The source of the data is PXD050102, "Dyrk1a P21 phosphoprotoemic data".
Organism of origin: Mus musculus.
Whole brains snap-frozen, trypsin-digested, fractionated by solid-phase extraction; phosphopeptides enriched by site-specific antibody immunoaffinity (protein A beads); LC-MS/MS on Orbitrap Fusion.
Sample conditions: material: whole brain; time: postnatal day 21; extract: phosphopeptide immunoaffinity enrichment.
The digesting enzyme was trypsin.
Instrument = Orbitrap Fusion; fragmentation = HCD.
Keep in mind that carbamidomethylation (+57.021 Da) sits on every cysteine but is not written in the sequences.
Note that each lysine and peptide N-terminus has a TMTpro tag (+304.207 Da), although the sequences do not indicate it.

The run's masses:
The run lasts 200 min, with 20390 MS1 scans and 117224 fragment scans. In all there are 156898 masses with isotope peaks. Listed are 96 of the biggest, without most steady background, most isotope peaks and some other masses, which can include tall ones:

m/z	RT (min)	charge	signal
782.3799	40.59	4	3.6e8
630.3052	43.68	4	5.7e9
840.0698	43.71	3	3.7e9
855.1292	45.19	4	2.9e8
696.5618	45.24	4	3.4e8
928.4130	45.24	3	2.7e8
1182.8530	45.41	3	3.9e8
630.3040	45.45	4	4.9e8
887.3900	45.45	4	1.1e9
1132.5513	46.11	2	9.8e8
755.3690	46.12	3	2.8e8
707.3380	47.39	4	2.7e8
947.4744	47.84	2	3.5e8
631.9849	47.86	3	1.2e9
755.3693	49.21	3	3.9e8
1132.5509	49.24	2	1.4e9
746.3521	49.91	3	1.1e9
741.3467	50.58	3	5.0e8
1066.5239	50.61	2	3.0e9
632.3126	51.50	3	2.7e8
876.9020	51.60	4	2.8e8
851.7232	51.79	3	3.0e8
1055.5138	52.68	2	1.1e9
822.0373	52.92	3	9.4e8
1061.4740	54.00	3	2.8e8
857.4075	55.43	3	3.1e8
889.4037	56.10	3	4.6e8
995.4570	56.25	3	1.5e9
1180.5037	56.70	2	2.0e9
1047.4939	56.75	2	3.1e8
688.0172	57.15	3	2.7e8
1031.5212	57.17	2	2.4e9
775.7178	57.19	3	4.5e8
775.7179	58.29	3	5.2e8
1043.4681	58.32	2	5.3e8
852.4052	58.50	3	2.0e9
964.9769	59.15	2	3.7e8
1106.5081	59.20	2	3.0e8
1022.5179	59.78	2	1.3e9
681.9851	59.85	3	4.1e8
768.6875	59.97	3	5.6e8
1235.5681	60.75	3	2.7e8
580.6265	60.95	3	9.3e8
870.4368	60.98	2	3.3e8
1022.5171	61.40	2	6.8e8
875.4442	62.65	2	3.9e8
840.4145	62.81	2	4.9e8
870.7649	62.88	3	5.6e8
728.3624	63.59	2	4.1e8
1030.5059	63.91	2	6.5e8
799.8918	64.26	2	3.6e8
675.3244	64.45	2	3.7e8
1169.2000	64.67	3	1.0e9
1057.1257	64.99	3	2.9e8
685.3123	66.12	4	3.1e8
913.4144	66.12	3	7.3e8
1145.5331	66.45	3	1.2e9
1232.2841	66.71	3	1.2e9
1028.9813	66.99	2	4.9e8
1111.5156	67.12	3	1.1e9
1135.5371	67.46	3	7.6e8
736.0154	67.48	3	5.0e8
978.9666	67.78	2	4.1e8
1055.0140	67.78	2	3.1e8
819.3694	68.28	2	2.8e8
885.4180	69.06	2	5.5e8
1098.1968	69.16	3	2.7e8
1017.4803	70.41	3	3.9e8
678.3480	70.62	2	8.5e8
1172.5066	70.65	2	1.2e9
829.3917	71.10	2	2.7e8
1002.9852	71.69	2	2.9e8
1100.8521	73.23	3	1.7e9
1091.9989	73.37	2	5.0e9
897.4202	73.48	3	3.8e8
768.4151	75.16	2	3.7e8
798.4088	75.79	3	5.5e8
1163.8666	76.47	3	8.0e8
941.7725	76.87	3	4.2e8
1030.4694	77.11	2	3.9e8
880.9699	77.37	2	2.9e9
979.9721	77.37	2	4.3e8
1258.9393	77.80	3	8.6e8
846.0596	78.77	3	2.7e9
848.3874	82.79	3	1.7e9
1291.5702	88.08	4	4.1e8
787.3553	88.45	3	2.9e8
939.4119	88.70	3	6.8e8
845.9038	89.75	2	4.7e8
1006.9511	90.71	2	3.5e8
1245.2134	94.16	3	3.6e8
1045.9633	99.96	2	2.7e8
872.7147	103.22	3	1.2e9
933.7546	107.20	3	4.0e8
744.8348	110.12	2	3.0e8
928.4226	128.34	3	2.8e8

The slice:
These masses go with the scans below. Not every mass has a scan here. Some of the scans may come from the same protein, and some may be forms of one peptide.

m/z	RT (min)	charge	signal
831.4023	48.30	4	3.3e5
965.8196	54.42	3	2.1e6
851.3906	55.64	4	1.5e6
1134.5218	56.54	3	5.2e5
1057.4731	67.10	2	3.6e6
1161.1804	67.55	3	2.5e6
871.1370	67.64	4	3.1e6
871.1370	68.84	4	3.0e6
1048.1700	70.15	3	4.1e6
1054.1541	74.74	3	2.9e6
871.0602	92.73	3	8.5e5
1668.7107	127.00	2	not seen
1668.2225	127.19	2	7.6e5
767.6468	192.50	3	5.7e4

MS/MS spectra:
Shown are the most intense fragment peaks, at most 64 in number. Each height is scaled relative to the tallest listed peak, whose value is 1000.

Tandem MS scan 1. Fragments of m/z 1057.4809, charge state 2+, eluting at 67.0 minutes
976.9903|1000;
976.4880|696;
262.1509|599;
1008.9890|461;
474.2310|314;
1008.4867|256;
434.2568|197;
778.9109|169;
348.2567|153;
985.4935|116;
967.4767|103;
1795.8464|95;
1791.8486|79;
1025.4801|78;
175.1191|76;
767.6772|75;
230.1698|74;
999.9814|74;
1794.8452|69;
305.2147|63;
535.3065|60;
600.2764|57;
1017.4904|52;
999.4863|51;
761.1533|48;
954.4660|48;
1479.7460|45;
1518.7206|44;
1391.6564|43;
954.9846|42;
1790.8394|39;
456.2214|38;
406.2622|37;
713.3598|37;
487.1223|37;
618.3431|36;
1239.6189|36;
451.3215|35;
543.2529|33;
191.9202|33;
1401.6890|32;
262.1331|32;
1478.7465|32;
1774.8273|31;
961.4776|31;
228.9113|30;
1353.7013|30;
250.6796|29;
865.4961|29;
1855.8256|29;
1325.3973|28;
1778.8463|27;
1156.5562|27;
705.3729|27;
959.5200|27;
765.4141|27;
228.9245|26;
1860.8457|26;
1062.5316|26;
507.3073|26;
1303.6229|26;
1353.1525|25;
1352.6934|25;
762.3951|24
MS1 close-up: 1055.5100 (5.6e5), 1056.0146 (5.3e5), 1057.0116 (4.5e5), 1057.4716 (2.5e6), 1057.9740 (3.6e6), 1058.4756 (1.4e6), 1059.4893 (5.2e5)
Match: ETM[Oxidation]SGQTTFLGS[Phospho]PDSR
Reliability: 0.99
Other candidates: none found
Source protein: Oxysterol-binding protein-related protein 5 (Osbpl5, Q9ER64)
Fragment annotation: 175.1191 [y1] | 262.1509 [y2] | 305.2147 [whole tag] | 406.2622 [a1] | 434.2568 [b1] | 456.2214 [y4-H2O] | 474.2310 [y4] | 507.3073 [a2] | 535.3065 [b2] | 543.2529 [y5-H3PO4] | 600.2764 [y6-H3PO4] | 618.3431 [b3-CH4SO] | 705.3729 [b4-CH4SO] | 713.3598 [y7-H3PO4] | 762.3951 [b5-CH4SO] | 954.4660 [b6] | 961.4776 [y9-H3PO4] | 1008.4867 [prec-H3PO4^2+] | 1008.9890 [prec-H3PO4^2+ M+1] | 1025.4801 [prec-CH4SO^2+] | 1062.5316 [y10-H3PO4] | 1156.5562 [b8] | 1239.6189 [b9-CH4SO] | 1303.6229 [b9]

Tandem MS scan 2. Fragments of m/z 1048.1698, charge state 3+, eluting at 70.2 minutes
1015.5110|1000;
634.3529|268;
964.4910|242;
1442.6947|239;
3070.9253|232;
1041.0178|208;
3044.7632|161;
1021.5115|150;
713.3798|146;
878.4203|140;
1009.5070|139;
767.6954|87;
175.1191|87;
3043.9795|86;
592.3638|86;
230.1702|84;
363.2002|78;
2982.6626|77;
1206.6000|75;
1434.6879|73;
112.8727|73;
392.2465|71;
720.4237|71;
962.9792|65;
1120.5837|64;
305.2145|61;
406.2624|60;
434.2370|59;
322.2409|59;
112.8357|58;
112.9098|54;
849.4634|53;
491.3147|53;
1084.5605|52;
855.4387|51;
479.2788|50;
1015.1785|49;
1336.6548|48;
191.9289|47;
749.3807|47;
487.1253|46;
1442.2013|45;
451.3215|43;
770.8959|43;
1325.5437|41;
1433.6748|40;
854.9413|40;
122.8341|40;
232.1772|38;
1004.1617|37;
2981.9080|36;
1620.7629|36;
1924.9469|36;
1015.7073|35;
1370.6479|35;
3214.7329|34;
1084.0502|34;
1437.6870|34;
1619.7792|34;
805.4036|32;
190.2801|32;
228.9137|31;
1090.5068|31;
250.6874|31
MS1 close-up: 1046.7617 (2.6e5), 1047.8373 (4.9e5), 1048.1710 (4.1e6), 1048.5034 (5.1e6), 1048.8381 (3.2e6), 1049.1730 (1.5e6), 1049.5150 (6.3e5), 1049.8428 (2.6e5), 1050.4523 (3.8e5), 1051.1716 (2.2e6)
Match: SSIQEDGVSEVS[Phospho]DKDEDSLASTR
Reliability: 0.99
Other candidates: none found
Source protein: tRNA methyltransferase 10 homolog C (Trmt10c, Q3UFY8)
Fragment annotation: 175.1191 [y1] | 305.2145 [whole tag] | 363.2002 [y3] | 392.2465 [b1] | 434.2370 [y4] | 479.2788 [b2] | 592.3638 [b3] | 634.3529 [y6] | 713.3798 [y10^2+] | 720.4237 [b4] | 749.3807 [y7] | 770.8959 [y11^2+] | 805.4036 [y12-H3PO4^2+] | 849.4634 [b5] | 854.9413 [y13-H3PO4^2+] | 855.4387 [y13-H3PO4^2+ M+1] | 878.4203 [y8] | 962.9792 [y15-H3PO4^2+] | 964.4910 [b6] | 1015.5110 [prec-H3PO4^3+] | 1021.5115 [b7] | 1041.0178 [y17-H3PO4^2+] | 1084.0502 [b15-H3PO4^2+] | 1084.5605 [b15-H3PO4^2+ M+1] | 1120.5837 [b8] | 1336.6548 [b10] | 1619.7792 [b13-H3PO4] | 1924.9469 [y15-H3PO4]

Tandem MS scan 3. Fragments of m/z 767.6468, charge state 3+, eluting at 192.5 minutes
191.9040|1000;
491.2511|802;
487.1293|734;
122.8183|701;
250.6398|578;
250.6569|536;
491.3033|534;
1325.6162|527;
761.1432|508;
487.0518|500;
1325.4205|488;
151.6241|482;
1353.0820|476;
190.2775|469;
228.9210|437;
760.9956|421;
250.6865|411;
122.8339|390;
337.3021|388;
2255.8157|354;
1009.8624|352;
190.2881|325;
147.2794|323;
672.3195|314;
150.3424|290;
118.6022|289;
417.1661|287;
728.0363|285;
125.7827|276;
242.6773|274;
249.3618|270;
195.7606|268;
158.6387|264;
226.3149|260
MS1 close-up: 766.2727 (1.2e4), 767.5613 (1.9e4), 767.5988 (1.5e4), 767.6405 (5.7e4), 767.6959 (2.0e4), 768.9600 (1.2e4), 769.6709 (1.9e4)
Match: unknown

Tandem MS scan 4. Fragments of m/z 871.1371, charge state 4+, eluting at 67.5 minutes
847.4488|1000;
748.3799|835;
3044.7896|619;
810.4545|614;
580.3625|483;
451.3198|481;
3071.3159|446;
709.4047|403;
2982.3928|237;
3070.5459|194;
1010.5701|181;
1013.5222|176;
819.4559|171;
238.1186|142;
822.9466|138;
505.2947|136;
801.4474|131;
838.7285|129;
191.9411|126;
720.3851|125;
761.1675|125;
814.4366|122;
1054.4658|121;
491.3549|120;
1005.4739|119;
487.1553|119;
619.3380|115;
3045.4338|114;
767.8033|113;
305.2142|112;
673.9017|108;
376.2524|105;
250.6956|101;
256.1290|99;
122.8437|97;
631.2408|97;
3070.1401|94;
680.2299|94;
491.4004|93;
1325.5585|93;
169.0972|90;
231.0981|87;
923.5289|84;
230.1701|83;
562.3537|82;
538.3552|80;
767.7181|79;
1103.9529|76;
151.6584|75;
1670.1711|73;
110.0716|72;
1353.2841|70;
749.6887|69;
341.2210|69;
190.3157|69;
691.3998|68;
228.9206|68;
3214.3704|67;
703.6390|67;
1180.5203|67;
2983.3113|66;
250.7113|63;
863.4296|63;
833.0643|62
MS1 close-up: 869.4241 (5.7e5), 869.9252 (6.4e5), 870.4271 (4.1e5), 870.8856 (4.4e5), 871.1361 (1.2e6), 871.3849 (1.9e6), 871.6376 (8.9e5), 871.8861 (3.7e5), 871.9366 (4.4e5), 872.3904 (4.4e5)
Match: AENEVPS[Phospho]PAS[Phospho]S[Phospho]HHSSNQPASLTEEK
Reliability: 0.15
Other candidates: AENEVPS[Phospho]PASS[Phospho]HHS[Phospho]SNQPASLTEEK [0.15]; AENEVPS[Phospho]PAS[Phospho]SHHS[Phospho]SNQPASLTEEK [0.15]; AENEVPS[Phospho]PASSHHS[Phospho]S[Phospho]NQPASLTEEK [0.15]; other [0.40]
Positional isomers that this scan does not fully resolve.
Source protein: Isoform 3 of Membrane-associated guanylate kinase, WW and PDZ domain-containing protein 1 (Magi1, Q6RHR9-3) (or a close relative), if the peptide is right
Fragment annotation for the first candidate: 110.0716 [Imm-H] | 169.0972 [internal PA] | 231.0981 [internal TE] | 238.1186 [internal PAS-H2O] | 256.1290 [internal PAS] | 305.2142 [whole tag] | 376.2524 [b1] | 451.3198 [y1] | 505.2947 [b2] | 562.3537 [y2-H2O] | 580.3625 [y2] | 619.3380 [b3] | 691.3998 [y3-H2O] | 709.4047 [y3] | 720.3851 [a4] | 748.3799 [b4] | 810.4545 [y4] | 819.4559 [a5] | 847.4488 [b5] | 923.5289 [y5] | 1010.5701 [y6] | 1013.5222 [b7-H3PO4]

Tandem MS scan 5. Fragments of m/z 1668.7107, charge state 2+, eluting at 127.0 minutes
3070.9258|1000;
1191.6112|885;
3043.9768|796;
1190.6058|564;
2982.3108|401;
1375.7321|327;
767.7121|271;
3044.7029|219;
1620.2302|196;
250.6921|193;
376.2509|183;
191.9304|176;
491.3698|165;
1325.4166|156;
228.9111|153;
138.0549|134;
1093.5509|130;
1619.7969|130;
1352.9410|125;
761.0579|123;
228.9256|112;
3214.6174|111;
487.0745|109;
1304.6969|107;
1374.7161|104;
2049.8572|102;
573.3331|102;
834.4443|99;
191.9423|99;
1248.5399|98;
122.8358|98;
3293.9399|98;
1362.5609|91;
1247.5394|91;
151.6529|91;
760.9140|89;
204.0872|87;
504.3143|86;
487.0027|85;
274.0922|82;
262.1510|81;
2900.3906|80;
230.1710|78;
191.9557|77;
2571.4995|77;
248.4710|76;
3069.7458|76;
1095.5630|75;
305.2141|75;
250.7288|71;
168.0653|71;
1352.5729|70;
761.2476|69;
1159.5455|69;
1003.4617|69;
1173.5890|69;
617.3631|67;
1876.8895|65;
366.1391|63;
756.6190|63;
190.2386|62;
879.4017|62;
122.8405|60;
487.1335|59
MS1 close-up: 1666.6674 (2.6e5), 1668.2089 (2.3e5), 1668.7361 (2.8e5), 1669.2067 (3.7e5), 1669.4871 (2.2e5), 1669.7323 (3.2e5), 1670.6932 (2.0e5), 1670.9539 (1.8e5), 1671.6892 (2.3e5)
Match: AGAS[Phospho]EGEDEDDAADEDALPPYSELELSR isolated at M+1
Reliability: 0.90
Other candidates: none found
Source protein: Immunoglobulin-like domain-containing receptor 2 (Ildr2, B5TVM2)
Fragment annotation: 262.1510 [y2] | 305.2141 [whole tag] | 376.2509 [b1] | 504.3143 [b3] | 573.3331 [b4-H3PO4] | 617.3631 [y5] | 1003.4617 [b8-H3PO4] | 1093.5509 [y9] | 1173.5890 [y10-NH3] | 1190.6058 [y10] | 1191.6112 [y10 M+1] | 1247.5394 [b10-H3PO4] | 1248.5399 [b10-H3PO4 M+1] | 1362.5609 [b11-H3PO4] | 1374.7161 [y12]

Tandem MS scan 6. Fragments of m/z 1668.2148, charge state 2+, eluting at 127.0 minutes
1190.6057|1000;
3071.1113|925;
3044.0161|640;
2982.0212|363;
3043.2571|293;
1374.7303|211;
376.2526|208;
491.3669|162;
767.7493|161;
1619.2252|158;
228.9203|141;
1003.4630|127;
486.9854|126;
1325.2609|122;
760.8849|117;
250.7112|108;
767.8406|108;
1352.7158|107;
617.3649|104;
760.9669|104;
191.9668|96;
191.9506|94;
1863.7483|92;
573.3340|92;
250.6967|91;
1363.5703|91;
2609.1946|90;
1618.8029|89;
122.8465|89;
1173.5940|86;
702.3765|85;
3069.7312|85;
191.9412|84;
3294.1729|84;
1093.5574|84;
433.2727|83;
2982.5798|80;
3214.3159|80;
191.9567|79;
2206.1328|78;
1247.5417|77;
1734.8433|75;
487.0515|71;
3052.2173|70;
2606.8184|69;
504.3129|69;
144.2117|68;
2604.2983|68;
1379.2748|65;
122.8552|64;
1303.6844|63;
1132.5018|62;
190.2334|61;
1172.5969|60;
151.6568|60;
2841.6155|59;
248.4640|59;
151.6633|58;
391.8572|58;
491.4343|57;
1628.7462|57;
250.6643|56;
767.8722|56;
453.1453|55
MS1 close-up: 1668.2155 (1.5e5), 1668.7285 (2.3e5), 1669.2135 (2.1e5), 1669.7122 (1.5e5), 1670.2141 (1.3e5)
Match: AGAS[Phospho]EGEDEDDAADEDALPPYSELELSR
Reliability: 0.99
Other candidates: none found
Source protein: Immunoglobulin-like domain-containing receptor 2 (Ildr2, B5TVM2)
Fragment annotation: 376.2526 [b1] | 433.2727 [b2] | 504.3129 [b3] | 573.3340 [b4-H3PO4] | 617.3649 [y5] | 702.3765 [b5-H3PO4] | 1003.4630 [b8-H3PO4] | 1093.5574 [y9] | 1132.5018 [b9-H3PO4] | 1172.5969 [y10-H2O] | 1173.5940 [y10-NH3] | 1190.6057 [y10] | 1247.5417 [b10-H3PO4] | 1303.6844 [y11] | 1374.7303 [y12] | 1618.8029 [y14] | 1619.2252 [prec-H3PO4^2+] | 1863.7483 [b16-H3PO4]

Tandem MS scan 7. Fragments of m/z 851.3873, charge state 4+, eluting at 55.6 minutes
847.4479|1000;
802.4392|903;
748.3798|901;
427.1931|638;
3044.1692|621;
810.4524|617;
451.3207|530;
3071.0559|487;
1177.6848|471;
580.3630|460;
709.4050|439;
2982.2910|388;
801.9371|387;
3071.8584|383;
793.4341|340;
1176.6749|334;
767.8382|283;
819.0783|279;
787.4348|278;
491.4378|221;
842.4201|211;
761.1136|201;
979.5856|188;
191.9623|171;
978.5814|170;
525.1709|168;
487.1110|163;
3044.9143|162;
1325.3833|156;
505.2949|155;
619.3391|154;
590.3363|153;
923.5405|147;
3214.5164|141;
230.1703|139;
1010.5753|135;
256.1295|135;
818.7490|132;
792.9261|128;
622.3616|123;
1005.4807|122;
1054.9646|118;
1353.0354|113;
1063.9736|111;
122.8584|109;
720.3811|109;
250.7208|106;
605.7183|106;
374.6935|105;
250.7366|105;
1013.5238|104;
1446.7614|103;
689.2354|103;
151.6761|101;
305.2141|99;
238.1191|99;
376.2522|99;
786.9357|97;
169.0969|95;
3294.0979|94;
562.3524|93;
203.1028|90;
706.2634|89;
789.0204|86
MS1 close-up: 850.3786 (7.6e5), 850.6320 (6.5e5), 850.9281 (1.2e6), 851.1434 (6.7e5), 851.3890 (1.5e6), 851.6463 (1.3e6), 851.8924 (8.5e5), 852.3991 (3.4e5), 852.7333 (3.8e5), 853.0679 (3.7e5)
Match: AENEVPS[Phospho]PAS[Phospho]SHHSSN[Deamidated]QPASLTEEK
Reliability: 0.40
Other candidates: AENEVPS[Phospho]PAS[Phospho]SHHSSNQ[Deamidated]PASLTEEK [0.10]; AENEVPS[Phospho]PASS[Phospho]HHSSNQPASLTEEK isolated at M+1 [0.10]; AENEVPS[Phospho]PAS[Phospho]SHHSSNQPASLTEEK isolated at M+1 [0.10]; other [0.30]
Source protein: Isoform 3 of Membrane-associated guanylate kinase, WW and PDZ domain-containing protein 1 (Magi1, Q6RHR9-3) (or a close relative), if the peptide is right
Fragment annotation for the first candidate: 238.1191 [internal PAS-H2O] | 256.1295 [internal PAS] | 305.2141 [whole tag] | 376.2522 [b1] | 451.3207 [y1] | 505.2949 [b2] | 562.3524 [y2-H2O] | 580.3630 [y2] | 619.3391 [b3] | 709.4050 [y3] | 720.3811 [a4] | 748.3798 [b4] | 793.4341 [y4-NH3] | 810.4524 [y4] | 847.4479 [b5] | 923.5405 [y5] | 1010.5753 [y6] | 1013.5238 [b7-H3PO4]

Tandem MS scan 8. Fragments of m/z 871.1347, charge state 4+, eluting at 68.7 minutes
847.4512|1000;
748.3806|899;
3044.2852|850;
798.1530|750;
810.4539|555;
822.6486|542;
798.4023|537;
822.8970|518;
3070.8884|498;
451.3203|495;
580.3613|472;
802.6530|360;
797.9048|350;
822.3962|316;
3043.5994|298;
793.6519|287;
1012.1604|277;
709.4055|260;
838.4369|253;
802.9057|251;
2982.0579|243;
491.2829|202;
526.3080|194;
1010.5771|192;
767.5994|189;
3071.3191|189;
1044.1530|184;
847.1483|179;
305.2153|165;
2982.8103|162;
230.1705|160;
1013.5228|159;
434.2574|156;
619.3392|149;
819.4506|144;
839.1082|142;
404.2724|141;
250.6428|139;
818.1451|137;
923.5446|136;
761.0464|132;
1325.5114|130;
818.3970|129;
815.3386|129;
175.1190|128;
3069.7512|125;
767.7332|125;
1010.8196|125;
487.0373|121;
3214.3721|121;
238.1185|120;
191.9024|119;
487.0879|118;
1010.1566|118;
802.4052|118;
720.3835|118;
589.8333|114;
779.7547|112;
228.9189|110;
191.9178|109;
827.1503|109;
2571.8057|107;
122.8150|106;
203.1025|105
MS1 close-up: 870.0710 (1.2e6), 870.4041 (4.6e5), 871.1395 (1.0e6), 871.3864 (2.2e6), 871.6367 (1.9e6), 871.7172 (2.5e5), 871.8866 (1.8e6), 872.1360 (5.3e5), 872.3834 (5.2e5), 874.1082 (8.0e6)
Match: AENEVPS[Phospho]PAS[Phospho]S[Phospho]HHSSNQPASLTEEK
Reliability: 0.20
Other candidates: AENEVPS[Phospho]PASS[Phospho]HHS[Phospho]SNQPASLTEEK [0.15]; AENEVPS[Phospho]PAS[Phospho]SHHS[Phospho]SNQPASLTEEK [0.15]; AENEVPS[Phospho]PASSHHS[Phospho]S[Phospho]NQPASLTEEK [0.15]; other [0.35]
Positional isomers that this scan does not fully resolve.
Source protein: Isoform 3 of Membrane-associated guanylate kinase, WW and PDZ domain-containing protein 1 (Magi1, Q6RHR9-3) (or a close relative), if the peptide is right
Fragment annotation for the first candidate: 305.2153 [whole tag] | 451.3203 [y1] | 580.3613 [y2] | 589.8333 [y8^2+] | 619.3392 [b3] | 709.4055 [y3] | 720.3835 [a4] | 748.3806 [b4] | 797.9048 [y12^2+] | 798.4023 [y12^2+ M+1] | 810.4539 [y4] | 819.4506 [a5] | 847.4512 [b5] | 923.5446 [y5] | 1010.5771 [y6] | 1013.5228 [b7-H3PO4]

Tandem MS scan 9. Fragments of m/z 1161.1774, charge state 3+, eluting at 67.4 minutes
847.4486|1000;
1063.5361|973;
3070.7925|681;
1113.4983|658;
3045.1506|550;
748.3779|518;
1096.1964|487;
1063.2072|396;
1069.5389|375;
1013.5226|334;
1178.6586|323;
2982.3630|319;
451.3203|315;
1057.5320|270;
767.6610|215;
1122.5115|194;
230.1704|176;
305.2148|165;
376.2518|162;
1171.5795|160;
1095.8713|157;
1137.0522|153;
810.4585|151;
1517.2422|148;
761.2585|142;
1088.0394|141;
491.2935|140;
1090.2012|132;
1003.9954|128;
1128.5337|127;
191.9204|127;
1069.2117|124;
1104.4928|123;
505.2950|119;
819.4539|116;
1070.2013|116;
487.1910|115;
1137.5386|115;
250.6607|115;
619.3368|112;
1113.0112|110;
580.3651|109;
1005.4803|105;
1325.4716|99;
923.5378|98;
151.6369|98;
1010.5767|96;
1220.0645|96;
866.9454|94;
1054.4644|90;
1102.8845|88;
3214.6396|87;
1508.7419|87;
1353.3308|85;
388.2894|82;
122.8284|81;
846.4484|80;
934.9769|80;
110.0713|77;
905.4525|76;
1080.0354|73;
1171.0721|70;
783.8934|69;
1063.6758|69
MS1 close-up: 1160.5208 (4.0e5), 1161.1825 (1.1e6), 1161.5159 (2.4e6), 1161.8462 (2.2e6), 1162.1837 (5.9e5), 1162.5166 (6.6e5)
Match: AENEVPS[Phospho]PAS[Phospho]S[Phospho]HHSSNQPASLTEEK
Reliability: 0.55
Other candidates: AENEVPS[Phospho]PASS[Phospho]HHS[Phospho]SNQPASLTEEK [0.10]; AENEVPS[Phospho]PAS[Phospho]SHHS[Phospho]SNQPASLTEEK [0.05]; AENEVPS[Phospho]PASSHHS[Phospho]S[Phospho]NQPASLTEEK [0.05]; other [0.25]
Positional isomers that this scan does not fully resolve.
Source protein: Isoform 3 of Membrane-associated guanylate kinase, WW and PDZ domain-containing protein 1 (Magi1, Q6RHR9-3) (or a close relative), if the peptide is right
Fragment annotation for the first candidate: 110.0713 [Imm-H] | 305.2148 [whole tag] | 376.2518 [b1] | 451.3203 [y1] | 505.2950 [b2] | 580.3651 [y2] | 619.3368 [b3] | 748.3779 [b4] | 810.4585 [y4] | 819.4539 [a5] | 847.4486 [b5] | 923.5378 [y5] | 934.9769 [y14^2+] | 1010.5767 [y6] | 1013.5226 [b7-H3PO4] | 1178.6586 [y8]

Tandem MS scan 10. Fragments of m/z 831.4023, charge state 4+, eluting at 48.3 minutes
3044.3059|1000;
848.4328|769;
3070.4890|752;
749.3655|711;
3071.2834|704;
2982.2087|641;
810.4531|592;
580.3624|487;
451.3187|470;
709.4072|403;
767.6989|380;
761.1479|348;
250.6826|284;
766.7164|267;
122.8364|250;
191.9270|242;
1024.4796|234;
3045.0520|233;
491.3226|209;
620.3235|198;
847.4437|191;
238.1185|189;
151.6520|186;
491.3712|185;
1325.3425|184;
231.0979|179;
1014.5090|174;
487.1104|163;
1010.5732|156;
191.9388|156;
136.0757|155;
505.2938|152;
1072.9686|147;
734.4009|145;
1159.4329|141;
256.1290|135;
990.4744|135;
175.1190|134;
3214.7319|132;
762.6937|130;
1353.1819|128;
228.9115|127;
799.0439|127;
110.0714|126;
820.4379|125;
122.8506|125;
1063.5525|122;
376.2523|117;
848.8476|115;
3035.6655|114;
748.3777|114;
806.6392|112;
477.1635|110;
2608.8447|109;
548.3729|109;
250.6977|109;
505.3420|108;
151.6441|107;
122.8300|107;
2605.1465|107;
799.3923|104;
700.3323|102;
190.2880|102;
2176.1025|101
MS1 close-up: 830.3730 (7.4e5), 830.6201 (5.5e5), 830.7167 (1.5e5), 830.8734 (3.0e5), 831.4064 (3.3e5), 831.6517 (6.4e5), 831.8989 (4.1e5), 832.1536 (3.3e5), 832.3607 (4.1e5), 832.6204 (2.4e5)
Match: AEN[Deamidated]EVPS[Phospho]PASSHHSSNQPASLTEEK
Reliability: 0.90
Other candidates: none found
Source protein: Isoform 3 of Membrane-associated guanylate kinase, WW and PDZ domain-containing protein 1 (Magi1, Q6RHR9-3) (or a close relative)
Fragment annotation: 110.0714 [Imm-H] | 238.1185 [internal PAS-H2O] | 256.1290 [internal PAS] | 376.2523 [b1] | 451.3187 [y1] | 505.2938 [b2] | 580.3624 [y2] | 620.3235 [b3] | 709.4072 [y3] | 749.3655 [b4] | 810.4531 [y4] | 820.4379 [a5] | 848.4328 [b5] | 1010.5732 [y6] | 1014.5090 [b7-H3PO4] | 1072.9686 [b17^2+]

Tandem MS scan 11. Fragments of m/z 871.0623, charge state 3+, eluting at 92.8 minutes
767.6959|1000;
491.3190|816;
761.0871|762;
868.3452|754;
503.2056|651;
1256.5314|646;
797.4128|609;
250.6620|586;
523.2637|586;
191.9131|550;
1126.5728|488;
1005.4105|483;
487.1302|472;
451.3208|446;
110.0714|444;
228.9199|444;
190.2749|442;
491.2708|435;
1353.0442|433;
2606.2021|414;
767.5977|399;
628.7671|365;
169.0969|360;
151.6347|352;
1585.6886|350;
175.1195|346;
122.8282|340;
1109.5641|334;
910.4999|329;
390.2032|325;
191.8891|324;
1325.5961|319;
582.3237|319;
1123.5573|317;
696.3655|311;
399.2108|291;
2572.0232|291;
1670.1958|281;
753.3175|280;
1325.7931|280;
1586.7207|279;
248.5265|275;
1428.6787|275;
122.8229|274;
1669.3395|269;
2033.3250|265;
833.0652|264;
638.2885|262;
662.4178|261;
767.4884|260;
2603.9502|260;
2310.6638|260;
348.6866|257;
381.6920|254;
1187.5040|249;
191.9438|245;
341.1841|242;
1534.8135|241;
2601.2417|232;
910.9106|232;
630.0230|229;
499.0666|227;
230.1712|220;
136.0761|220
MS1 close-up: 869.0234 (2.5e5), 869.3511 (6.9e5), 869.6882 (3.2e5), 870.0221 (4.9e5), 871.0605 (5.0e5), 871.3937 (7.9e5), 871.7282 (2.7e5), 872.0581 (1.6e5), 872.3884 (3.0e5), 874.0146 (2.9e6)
Match: YNNTISELSS[Phospho]LHDDDSNFR
Reliability: 0.80
Other candidates: YNNTISELS[Phospho]SLHDDDSNFR [0.15]
Positional isomers that this scan does not fully resolve.
Source protein: Immunoglobulin-like domain-containing receptor 2 (Ildr2, B5TVM2)
Fragment annotation for the first candidate: 110.0714 [Imm-H] | 136.0761 [Imm-Y] | 175.1195 [y1] | 503.2056 [y8^2+] | 523.2637 [y4] | 582.3237 [b2] | 638.2885 [y5] | 696.3655 [b3] | 753.3175 [y6] | 797.4128 [b4] | 868.3452 [y7] | 910.4999 [b5] | 1005.4105 [y8] | 1126.5728 [b7] | 1187.5040 [y10-H3PO4]

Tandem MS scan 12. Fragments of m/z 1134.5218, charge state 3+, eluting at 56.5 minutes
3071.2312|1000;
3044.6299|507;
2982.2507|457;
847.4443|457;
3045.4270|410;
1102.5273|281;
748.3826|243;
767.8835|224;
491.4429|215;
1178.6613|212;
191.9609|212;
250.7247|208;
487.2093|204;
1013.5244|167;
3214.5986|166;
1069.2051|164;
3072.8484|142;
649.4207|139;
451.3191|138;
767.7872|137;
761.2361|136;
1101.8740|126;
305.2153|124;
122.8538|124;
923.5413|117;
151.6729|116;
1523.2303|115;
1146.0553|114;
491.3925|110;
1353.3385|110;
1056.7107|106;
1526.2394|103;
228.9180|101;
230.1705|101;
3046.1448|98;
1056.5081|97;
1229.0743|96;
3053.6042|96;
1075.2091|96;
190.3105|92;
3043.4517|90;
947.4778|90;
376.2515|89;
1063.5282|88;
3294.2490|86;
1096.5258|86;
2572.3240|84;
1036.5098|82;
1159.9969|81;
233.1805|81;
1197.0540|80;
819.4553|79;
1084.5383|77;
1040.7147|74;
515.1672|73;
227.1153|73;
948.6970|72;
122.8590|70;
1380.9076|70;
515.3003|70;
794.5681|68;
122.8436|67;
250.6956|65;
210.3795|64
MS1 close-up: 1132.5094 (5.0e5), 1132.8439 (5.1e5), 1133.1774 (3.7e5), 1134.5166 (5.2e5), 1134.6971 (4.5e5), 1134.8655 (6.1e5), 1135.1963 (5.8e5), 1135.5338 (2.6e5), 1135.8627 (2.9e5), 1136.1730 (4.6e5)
Match: AENEVPS[Phospho]PASS[Phospho]HHSSNQPASLTEEK
Reliability: 0.30
Other candidates: AENEVPS[Phospho]PAS[Phospho]SHHSSNQPASLTEEK [0.25]; AENEVPS[Phospho]PASSHHS[Phospho]SNQPASLTEEK [0.15]; AENEVPS[Phospho]PASSHHSS[Phospho]NQPASLTEEK [0.10]; other [0.20]
Positional isomers that this scan does not fully resolve.
Source protein: Isoform 3 of Membrane-associated guanylate kinase, WW and PDZ domain-containing protein 1 (Magi1, Q6RHR9-3) (or a close relative)
Fragment annotation for the first candidate: 305.2153 [whole tag] | 376.2515 [b1] | 451.3191 [y1] | 748.3826 [b4] | 819.4553 [a5] | 847.4443 [b5] | 923.5413 [y5] | 1013.5244 [b7-H3PO4] | 1101.8740 [prec-H3PO4^3+] | 1146.0553 [y18^2+] | 1178.6613 [y8] | 1229.0743 [y20-H3PO4^2+]

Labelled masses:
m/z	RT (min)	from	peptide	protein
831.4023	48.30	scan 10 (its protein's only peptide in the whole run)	AEN[Deamidated]EVPS[Phospho]PASSHHSSNQPASLTEEK	Magi1 (or a close relative) (rests on one peptide)
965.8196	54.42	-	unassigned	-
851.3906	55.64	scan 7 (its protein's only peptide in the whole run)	AENEVPS[Phospho]PAS[Phospho]SHHSSN[Deamidated]QPASLTEEK (only a guess)	Magi1 (or a close relative), if the peptide is right (rests on one peptide)
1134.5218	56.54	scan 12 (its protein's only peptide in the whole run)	AENEVPS[Phospho]PASS[Phospho]HHSSNQPASLTEEK (site uncertain)	Magi1 (or a close relative) (rests on one peptide)
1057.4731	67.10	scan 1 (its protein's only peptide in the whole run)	ETM[Oxidation]SGQTTFLGS[Phospho]PDSR	Osbpl5 (rests on one peptide)
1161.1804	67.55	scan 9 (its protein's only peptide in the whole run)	AENEVPS[Phospho]PAS[Phospho]S[Phospho]HHSSNQPASLTEEK (uncertain)	Magi1 (or a close relative), if the peptide is right (rests on one peptide)
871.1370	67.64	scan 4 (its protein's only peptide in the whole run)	AENEVPS[Phospho]PAS[Phospho]S[Phospho]HHSSNQPASLTEEK (only a guess)	Magi1 (or a close relative), if the peptide is right (rests on one peptide)
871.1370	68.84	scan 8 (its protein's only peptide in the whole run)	AENEVPS[Phospho]PAS[Phospho]S[Phospho]HHSSNQPASLTEEK (only a guess)	Magi1 (or a close relative), if the peptide is right (rests on one peptide)
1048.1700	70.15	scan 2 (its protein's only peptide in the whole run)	SSIQEDGVSEVS[Phospho]DKDEDSLASTR	Trmt10c (rests on one peptide)
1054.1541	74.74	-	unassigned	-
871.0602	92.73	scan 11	YNNTISELSS[Phospho]LHDDDSNFR (site uncertain)	Ildr2
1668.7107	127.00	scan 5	AGAS[Phospho]EGEDEDDAADEDALPPYSELELSR isolated at M+1	Ildr2
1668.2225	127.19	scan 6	AGAS[Phospho]EGEDEDDAADEDALPPYSELELSR	Ildr2
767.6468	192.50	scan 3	unassigned	-

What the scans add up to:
- Scans 5, 6 and 11: 2 peptides of Immunoglobulin-like domain-containing receptor 2 (Ildr2, B5TVM2). These scans cover residues 347-365 and 591-618 of its 661 residues.